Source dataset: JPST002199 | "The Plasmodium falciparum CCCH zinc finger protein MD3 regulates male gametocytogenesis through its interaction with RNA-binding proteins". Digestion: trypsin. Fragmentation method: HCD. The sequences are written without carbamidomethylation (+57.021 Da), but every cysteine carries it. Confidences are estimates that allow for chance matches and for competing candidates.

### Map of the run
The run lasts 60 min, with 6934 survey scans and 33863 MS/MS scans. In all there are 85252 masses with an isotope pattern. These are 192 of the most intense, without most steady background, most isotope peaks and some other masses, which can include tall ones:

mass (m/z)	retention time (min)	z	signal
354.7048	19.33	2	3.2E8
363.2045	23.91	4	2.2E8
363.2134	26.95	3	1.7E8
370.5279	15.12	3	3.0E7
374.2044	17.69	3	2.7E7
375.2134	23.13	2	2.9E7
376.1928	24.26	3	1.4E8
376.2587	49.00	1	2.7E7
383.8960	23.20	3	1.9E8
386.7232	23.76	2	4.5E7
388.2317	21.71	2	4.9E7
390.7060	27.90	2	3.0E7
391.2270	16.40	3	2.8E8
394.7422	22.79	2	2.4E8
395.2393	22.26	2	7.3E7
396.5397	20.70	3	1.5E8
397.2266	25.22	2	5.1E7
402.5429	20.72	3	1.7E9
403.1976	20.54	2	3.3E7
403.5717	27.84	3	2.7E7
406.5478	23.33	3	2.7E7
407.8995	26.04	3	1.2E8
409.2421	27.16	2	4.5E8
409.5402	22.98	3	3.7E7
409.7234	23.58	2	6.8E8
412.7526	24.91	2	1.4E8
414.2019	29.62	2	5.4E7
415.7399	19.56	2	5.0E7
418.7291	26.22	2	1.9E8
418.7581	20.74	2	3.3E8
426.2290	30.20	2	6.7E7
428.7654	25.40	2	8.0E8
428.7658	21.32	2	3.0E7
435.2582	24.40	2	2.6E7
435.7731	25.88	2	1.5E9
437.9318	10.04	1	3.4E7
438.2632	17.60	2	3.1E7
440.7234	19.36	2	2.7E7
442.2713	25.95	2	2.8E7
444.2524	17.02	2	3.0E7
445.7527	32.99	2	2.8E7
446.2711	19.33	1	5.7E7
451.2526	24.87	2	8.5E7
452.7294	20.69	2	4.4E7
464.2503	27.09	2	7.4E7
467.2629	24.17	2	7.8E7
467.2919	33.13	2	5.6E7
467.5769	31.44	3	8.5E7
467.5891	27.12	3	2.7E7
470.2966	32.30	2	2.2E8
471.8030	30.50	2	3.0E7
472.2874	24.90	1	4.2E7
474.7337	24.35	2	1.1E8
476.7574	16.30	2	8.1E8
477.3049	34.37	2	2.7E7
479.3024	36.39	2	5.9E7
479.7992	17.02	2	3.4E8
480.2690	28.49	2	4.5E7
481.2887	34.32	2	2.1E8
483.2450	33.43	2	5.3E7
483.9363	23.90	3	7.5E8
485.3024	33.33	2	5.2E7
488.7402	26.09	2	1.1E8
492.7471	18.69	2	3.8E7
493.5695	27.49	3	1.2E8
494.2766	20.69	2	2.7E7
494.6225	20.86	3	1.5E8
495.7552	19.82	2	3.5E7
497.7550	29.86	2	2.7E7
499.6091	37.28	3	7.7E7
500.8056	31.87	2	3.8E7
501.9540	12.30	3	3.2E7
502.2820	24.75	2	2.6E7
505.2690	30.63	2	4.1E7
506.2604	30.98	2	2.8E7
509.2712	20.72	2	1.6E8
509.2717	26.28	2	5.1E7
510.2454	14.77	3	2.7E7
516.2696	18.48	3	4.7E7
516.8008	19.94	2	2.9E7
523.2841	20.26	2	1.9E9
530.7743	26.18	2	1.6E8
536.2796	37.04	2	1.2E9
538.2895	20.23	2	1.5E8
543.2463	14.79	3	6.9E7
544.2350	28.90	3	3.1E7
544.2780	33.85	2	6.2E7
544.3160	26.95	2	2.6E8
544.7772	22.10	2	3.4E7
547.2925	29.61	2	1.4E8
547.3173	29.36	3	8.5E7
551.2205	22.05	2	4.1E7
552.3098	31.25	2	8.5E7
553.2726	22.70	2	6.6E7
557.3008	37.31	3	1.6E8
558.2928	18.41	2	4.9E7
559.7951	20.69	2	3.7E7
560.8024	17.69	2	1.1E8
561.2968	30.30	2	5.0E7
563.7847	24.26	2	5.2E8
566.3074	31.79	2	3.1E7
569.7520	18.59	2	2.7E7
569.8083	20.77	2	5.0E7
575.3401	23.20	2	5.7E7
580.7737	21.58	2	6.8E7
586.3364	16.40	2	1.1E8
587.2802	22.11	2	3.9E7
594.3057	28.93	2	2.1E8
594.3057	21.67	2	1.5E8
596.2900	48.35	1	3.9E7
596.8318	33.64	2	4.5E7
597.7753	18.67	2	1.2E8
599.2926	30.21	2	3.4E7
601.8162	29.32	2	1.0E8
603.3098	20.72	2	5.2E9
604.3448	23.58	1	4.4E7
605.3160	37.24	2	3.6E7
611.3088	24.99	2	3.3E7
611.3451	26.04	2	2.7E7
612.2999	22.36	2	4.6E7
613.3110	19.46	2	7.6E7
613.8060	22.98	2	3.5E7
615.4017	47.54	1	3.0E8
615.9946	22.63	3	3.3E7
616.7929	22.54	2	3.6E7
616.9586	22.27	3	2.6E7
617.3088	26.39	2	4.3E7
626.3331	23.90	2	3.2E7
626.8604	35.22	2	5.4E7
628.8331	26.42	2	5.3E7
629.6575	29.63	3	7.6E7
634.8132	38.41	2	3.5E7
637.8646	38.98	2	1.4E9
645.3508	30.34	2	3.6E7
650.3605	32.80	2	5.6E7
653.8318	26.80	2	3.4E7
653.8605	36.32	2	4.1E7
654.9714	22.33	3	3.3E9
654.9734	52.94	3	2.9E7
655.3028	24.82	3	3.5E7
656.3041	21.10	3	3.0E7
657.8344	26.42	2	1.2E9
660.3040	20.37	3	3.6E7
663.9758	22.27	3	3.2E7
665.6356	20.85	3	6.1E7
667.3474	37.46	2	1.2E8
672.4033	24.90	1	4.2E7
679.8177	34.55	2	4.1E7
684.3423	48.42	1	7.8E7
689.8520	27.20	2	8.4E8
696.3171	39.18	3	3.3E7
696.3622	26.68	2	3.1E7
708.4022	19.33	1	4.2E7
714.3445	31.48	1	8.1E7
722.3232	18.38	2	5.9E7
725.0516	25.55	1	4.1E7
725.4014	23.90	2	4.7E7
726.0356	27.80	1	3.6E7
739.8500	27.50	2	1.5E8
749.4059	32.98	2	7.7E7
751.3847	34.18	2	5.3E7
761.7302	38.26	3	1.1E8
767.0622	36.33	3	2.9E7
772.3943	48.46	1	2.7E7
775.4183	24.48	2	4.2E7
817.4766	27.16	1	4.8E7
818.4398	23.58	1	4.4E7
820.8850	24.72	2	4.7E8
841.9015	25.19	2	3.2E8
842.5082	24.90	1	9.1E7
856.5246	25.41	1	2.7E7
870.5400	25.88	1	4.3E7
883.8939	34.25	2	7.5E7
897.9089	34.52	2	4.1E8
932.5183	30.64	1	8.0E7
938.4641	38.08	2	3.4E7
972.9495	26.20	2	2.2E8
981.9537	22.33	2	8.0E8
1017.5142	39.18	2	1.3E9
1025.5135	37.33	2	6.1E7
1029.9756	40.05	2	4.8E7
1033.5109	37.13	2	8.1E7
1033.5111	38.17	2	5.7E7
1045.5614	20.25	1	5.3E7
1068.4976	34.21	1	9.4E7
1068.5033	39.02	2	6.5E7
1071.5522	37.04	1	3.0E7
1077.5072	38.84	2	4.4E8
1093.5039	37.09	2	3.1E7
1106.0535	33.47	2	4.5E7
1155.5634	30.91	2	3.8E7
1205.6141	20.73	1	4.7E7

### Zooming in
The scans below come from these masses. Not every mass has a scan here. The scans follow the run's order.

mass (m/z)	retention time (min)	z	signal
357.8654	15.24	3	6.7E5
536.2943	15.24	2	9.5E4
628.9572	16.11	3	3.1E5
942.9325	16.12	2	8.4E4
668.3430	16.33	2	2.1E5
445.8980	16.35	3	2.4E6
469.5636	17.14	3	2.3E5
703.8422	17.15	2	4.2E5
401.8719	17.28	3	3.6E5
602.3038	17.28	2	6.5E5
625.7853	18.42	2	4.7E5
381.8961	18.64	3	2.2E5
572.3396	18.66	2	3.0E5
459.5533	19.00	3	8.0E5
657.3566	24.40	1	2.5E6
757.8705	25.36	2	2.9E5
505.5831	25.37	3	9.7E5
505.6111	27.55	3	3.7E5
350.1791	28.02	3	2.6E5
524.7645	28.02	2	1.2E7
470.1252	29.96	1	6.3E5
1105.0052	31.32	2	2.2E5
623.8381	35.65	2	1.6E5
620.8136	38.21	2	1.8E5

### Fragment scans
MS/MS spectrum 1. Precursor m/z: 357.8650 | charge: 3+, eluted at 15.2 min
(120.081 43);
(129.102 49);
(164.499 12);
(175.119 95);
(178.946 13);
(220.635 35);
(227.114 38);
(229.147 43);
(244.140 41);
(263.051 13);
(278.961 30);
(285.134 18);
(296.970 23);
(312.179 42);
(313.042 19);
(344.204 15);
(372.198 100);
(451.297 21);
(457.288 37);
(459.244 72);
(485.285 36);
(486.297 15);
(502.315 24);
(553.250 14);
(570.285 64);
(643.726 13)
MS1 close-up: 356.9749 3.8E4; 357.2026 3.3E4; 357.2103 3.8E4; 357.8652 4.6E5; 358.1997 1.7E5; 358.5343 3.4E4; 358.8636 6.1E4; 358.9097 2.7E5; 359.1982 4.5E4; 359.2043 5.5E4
Fragment matches: 175.119 y1, 312.179 y2, 459.244 y3, 244.140 b2, 372.198 b3, 485.285 b4, 570.285 y4-NH3, 227.114 b2-NH3, 344.204 a3, 457.288 a4, 285.134 internal FH, 120.081 imm. F
Interpretation: SRQIQFHR (prob. 99%)

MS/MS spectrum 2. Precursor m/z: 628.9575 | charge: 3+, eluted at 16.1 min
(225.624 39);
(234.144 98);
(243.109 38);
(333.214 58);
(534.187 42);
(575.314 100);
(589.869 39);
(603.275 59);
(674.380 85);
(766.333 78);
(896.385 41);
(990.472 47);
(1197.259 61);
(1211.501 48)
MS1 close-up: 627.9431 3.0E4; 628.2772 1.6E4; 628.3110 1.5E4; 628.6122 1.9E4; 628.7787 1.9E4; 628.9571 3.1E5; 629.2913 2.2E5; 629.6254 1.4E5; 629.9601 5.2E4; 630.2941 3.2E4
Fragment matches: 234.144 y2, 333.214 y3, 575.314 y6, 674.380 y7, 990.472 y10, 603.275 b6, 766.333 b7, 1211.501 b11, 243.109 internal NGA
Interpretation: KASNDSYENSDVNGAVSK (prob. 90%)

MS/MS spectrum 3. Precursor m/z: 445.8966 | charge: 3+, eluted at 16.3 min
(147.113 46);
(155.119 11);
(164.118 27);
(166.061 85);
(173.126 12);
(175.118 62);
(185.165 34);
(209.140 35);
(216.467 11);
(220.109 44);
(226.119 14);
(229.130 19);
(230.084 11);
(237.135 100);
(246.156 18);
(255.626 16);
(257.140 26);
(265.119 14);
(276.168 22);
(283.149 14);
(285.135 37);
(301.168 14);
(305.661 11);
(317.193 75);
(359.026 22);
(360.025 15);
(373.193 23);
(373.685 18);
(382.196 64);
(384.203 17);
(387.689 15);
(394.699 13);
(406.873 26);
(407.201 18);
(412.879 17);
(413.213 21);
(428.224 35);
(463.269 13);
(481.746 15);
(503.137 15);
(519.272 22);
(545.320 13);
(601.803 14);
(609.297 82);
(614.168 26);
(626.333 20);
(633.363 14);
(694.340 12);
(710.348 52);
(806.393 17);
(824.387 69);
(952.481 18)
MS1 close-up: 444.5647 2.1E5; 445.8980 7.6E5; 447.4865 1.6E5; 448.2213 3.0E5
Fragment matches: 175.118 y1, 246.156 y2, 317.193 y3, 609.297 y5, 710.348 y6, 824.387 y7, 952.481 y8, 237.135 b2, 384.203 b3, 626.333 b5, 229.130 y2-NH3, 428.224 y4-H2O, 209.140 a2, 257.140 internal HF-CO, 265.119 internal TY, 276.168 internal FK, 285.135 internal HF
Interpretation: VHFKNTYEAAR (prob. 99%)

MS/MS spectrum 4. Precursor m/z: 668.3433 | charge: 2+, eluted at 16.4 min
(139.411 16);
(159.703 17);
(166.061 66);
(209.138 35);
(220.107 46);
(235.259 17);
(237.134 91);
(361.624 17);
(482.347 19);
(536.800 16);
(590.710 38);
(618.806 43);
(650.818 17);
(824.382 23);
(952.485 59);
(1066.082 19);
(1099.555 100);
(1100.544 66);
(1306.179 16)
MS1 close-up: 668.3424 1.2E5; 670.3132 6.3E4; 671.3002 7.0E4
Same neutral mass as scan 3, in a different charge state and at about the same time. Recurring here: scan 3's b2, y7 and y8.
Fragment matches: 824.382 y7, 952.485 y8, 1099.555 y9, 618.806 y10++, 237.134 b2, 209.138 a2
Interpretation: VHFKNTYEAAR (prob. 90%)

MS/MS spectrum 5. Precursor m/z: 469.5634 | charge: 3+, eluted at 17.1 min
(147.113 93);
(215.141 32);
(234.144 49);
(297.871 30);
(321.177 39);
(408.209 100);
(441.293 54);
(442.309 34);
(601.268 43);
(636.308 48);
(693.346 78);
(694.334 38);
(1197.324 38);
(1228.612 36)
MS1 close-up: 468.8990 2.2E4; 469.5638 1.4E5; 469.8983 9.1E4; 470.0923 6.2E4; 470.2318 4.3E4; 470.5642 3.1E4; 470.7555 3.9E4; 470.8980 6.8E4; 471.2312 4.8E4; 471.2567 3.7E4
Fragment matches: 147.113 y1, 234.144 y2, 321.177 y3, 408.209 y4, 693.346 y7, 601.268 b5
Interpretation: NDKENIGDISSSK (prob. 99%)

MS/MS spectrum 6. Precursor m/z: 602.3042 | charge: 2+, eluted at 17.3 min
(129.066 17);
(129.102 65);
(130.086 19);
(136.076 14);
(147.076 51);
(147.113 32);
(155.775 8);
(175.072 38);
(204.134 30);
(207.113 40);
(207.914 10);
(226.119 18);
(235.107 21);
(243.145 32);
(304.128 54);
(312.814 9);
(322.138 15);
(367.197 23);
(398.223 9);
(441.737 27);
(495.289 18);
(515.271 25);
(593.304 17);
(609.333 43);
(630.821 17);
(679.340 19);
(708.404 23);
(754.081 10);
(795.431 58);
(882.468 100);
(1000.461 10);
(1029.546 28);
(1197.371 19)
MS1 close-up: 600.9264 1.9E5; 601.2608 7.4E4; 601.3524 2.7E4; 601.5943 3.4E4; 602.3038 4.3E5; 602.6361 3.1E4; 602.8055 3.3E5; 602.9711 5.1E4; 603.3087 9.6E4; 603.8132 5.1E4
Fragment matches: 147.113 y1, 204.134 y2, 367.197 y3, 495.289 y4, 609.333 y5, 708.404 y6, 795.431 y7, 398.223 y7++, 882.468 y8, 441.737 y8++, 1029.546 y9, 515.271 y9++, 175.072 b2, 322.138 b3, 1000.461 b9, 129.102 y1-H2O, 130.086 y1-NH3, 304.128 b3-H2O, 147.076 a2, 593.304 precursor-H2O++, 207.113 internal SF-CO, 235.107 internal SF, 243.145 internal NK, 136.076 imm. Y
Interpretation: SSFSSVNKYGK (prob. 99%)

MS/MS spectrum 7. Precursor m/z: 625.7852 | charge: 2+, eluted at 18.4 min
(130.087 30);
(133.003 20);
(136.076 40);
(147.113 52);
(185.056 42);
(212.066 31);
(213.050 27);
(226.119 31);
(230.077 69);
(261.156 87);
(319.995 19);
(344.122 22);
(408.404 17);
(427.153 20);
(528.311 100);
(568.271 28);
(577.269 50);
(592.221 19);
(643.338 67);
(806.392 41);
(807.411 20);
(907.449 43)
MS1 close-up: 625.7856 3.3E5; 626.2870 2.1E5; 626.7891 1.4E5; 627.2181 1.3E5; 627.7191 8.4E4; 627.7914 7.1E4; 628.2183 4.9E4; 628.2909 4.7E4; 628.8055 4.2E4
Fragment matches: 147.113 y1, 261.156 y2, 528.311 y5, 643.338 y6, 806.392 y7, 907.449 y8, 568.271 y10++, 230.077 b2, 344.122 b3, 130.087 y1-NH3, 212.066 b2-H2O, 213.050 b2-NH3, 427.153 b4-H2O, 136.076 imm. Y
Interpretation: DNNTYDGPINK (prob. 99%)

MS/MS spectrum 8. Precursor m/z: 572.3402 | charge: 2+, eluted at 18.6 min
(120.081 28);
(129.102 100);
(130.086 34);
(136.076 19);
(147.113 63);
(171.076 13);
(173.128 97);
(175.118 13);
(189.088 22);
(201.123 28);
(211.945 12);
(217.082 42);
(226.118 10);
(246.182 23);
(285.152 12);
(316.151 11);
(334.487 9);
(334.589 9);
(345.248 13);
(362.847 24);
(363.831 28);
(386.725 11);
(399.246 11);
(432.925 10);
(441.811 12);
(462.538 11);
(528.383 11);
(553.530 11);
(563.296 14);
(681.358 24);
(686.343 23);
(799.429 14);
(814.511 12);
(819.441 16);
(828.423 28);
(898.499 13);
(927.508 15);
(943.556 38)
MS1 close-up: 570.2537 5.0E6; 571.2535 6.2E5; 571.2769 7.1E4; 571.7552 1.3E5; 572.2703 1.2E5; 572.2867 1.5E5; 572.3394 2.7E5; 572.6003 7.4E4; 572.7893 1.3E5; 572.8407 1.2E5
Fragment matches: 147.113 y1, 246.182 y2, 345.248 y3, 814.511 y7, 943.556 y8, 201.123 b2, 686.343 b6, 799.429 b7, 898.499 b8, 129.102 y1-H2O, 130.086 y1-NH3, 399.246 y7-NH3++, 173.128 a2
Interpretation: SIEKNNIVVK (prob. 99%)

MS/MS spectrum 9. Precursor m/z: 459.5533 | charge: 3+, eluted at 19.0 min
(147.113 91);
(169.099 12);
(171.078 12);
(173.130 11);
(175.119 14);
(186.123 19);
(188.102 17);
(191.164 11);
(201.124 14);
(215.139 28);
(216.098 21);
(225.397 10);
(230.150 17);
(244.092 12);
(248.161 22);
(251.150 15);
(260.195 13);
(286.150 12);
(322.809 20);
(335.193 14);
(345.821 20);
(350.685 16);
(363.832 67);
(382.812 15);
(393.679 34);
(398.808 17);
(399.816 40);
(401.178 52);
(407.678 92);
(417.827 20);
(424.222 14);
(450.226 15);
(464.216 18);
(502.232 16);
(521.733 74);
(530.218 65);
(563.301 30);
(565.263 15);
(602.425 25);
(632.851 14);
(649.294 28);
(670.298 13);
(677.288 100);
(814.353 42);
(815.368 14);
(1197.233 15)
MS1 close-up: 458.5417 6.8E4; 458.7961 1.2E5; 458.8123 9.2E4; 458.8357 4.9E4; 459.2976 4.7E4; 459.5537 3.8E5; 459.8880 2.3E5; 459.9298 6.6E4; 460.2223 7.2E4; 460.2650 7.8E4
Fragment matches: 147.113 y1, 248.161 y2, 335.193 y3, 450.226 y4, 563.301 y5, 350.685 y6++, 424.222 y7++, 286.150 b2, 401.178 b3, 530.218 b4, 677.288 b5, 814.353 b6, 407.678 b6++, 464.216 b7++, 521.733 b8++, 230.150 y2-H2O, 649.294 a5, 251.150 internal HI
Interpretation: REDEFHIDSTK (prob. 99%)

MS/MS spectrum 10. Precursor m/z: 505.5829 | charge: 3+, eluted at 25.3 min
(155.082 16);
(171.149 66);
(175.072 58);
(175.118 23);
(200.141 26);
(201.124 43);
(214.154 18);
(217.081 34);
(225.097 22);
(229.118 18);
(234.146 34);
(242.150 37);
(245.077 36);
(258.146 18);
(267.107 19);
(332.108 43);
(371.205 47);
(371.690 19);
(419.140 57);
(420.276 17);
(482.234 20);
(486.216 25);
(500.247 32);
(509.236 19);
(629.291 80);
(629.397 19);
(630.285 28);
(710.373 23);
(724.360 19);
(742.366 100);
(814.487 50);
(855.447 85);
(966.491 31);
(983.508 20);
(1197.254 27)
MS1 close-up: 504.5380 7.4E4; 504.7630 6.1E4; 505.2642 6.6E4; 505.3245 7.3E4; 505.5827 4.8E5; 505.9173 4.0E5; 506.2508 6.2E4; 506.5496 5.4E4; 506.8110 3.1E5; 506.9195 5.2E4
Fragment matches: 234.146 y2, 371.205 y3, 500.247 y4, 629.291 y5, 742.366 y6, 371.690 y6++, 855.447 y7, 983.508 y8, 175.072 b2, 419.140 b4, 482.234 y4-H2O, 724.360 y6-H2O, 966.491 y8-NH3, 201.124 internal DI-CO, 214.154 internal IQ-CO, 217.081 internal SE, 225.097 internal HS, 229.118 internal DI, 242.150 internal IQ, 245.077 internal ED, 267.107 internal EH, 332.108 internal SED, 486.216 internal EDIQ, 509.236 internal LEEH
Interpretation: SSEDIQILEEHSK (prob. 99%)

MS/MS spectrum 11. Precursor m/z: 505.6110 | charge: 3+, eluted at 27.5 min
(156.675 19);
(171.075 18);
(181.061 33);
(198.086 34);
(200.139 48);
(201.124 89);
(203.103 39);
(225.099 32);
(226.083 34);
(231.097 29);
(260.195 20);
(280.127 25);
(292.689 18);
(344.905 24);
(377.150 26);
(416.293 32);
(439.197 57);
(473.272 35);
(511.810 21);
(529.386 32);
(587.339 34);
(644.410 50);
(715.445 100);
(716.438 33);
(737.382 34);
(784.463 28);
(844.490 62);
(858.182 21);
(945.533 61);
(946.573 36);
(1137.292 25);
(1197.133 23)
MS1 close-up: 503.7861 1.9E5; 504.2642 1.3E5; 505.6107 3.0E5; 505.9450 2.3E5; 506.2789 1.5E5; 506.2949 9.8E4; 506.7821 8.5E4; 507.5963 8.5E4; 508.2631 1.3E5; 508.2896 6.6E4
Fragment matches: 416.293 y3, 529.386 y4, 644.410 y5, 715.445 y6, 844.490 y7, 945.533 y8, 473.272 y8++, 200.139 y3-NH3++, 225.099 b2-H2O, 226.083 b2-NH3, 439.197 b4-H2O, 203.103 internal TE-CO, 231.097 internal TE
Interpretation: QNVDITEADIIRK (prob. 99%)

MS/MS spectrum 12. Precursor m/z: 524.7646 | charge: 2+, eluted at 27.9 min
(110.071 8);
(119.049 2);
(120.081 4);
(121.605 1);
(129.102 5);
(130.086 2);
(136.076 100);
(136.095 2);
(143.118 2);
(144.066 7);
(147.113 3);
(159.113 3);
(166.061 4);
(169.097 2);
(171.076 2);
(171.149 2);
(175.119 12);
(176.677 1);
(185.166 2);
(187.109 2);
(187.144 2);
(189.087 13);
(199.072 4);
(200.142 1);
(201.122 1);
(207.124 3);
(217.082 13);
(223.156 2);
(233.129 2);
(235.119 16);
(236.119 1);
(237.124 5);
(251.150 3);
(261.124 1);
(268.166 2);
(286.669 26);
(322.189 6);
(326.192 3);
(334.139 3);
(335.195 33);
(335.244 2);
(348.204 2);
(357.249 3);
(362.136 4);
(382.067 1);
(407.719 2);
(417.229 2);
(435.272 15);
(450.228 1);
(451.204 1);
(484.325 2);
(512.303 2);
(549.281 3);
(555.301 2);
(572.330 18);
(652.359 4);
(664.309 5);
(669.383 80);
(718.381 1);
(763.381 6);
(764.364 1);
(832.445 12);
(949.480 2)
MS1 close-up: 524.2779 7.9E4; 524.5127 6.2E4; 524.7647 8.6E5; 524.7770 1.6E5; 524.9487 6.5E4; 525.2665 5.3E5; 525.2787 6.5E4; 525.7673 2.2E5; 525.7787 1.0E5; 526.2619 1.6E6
Fragment matches: 175.119 y1, 322.189 y2, 435.272 y3, 572.330 y4, 286.669 y4++, 669.383 y5, 335.195 y5++, 832.445 y6, 217.082 b2, 555.301 y4-NH3, 652.359 y5-NH3, 199.072 b2-H2O, 362.136 b3-H2O, 189.087 a2, 207.124 internal PH-CO, 223.156 internal HL-CO, 233.129 internal YP-CO, 235.119 internal PH, 251.150 internal HL, 261.124 internal YP, 348.204 internal PHL, 110.071 imm. H, 120.081 imm. F, 136.076 imm. Y, 236.119 internal PH iso1
Interpretation: DTYPHLFR (prob. 99%)

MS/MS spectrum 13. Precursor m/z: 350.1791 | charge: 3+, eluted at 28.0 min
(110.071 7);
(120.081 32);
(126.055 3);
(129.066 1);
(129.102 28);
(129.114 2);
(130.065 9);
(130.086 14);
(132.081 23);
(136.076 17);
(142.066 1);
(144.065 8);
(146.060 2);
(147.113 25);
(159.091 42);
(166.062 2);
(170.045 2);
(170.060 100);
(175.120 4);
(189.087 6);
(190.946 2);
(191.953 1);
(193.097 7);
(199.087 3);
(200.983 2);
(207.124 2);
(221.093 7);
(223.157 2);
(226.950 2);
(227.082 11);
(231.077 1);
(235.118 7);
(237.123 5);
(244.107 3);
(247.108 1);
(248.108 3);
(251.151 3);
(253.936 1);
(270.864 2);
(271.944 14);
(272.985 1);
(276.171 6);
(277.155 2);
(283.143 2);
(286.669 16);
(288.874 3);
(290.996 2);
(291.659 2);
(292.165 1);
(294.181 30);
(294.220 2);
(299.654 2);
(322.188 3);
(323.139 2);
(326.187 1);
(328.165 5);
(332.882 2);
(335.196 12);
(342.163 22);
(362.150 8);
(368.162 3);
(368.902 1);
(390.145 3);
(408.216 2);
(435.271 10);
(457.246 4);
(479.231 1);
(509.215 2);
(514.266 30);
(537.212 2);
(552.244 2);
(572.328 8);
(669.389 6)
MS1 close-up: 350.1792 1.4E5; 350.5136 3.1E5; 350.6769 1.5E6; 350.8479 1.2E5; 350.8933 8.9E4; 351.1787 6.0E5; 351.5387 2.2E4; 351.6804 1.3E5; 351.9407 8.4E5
The same neutral mass as scan 12, in a different charge state and at about the same time. The peaks in common include that scan's y1, y2, y3, y4, y4++, y5 and y5++.
Fragment matches: 175.120 y1, 322.188 y2, 435.271 y3, 572.328 y4, 286.669 y4++, 669.389 y5, 335.196 y5++, 408.216 y6-NH3++, 189.087 a2, 110.071 imm. H, 120.081 imm. F, 129.114 imm. R, 136.076 imm. Y
Interpretation: DTYPHLFR (prob. 98%)

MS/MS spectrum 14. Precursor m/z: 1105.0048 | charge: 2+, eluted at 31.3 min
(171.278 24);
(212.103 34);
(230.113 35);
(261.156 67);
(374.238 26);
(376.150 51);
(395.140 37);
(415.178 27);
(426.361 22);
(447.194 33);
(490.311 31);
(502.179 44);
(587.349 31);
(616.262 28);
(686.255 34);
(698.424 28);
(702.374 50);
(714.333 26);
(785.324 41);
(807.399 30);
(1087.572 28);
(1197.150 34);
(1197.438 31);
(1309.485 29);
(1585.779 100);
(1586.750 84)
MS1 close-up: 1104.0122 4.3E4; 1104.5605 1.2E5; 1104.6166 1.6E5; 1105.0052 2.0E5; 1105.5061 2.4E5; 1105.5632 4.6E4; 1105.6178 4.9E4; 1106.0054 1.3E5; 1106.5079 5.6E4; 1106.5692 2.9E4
Fragment matches: 261.156 y2, 374.238 y3, 587.349 y5, 702.374 y6, 1585.779 y14, 230.113 b2, 1309.485 b11, 212.103 b2-H2O, 376.150 b3-NH3, 447.194 b4-NH3, 395.140 internal YAC, 686.255 internal PCNANE
Interpretation: QTYACPCNANEVVDNVINK (prob. 90%)

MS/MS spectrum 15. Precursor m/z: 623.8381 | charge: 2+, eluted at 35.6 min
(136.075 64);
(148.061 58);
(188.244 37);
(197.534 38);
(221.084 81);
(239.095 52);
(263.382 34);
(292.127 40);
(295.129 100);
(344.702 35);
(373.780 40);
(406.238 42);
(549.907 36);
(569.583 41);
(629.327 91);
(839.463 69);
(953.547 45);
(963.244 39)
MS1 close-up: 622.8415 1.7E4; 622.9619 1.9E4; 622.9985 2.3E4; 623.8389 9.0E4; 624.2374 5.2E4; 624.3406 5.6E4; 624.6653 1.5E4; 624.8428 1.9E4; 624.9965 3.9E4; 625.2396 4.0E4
Fragment matches: 148.061 y1, 295.129 y2, 629.327 b6, 839.463 b8
Interpretation: TGIKDNPLIFE (prob. 90%)

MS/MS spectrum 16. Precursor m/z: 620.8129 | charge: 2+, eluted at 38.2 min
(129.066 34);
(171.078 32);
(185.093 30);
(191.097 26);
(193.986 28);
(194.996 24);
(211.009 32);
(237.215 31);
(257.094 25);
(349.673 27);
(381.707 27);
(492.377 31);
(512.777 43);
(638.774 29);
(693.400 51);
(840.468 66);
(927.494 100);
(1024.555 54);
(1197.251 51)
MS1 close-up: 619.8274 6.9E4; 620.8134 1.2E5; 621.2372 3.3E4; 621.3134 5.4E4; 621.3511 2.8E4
Fragment matches: 693.400 y5, 840.468 y6, 927.494 y7, 1024.555 y8, 512.777 y8++, 185.093 internal PS
Interpretation: TDPSFLEYIR (prob. 90%)

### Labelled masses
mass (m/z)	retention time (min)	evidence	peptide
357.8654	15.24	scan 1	SRQIQFHR
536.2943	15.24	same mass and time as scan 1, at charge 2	SRQIQFHR
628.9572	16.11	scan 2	KASNDSYENSDVNGAVSK
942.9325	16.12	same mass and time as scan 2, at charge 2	KASNDSYENSDVNGAVSK
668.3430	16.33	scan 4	VHFKNTYEAAR
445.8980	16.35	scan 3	VHFKNTYEAAR
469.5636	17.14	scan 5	NDKENIGDISSSK
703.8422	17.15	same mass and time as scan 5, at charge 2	NDKENIGDISSSK
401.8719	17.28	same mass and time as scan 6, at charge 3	SSFSSVNKYGK
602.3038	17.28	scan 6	SSFSSVNKYGK
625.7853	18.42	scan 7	DNNTYDGPINK
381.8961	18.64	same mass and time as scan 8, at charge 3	SIEKNNIVVK
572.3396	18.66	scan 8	SIEKNNIVVK
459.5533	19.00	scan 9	REDEFHIDSTK
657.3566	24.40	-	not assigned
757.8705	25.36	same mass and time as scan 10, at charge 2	SSEDIQILEEHSK
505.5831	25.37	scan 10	SSEDIQILEEHSK
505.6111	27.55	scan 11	QNVDITEADIIRK
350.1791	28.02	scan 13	DTYPHLFR
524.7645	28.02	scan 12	DTYPHLFR
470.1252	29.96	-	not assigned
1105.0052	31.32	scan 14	QTYACPCNANEVVDNVINK
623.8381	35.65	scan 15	TGIKDNPLIFE
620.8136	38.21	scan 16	TDPSFLEYIR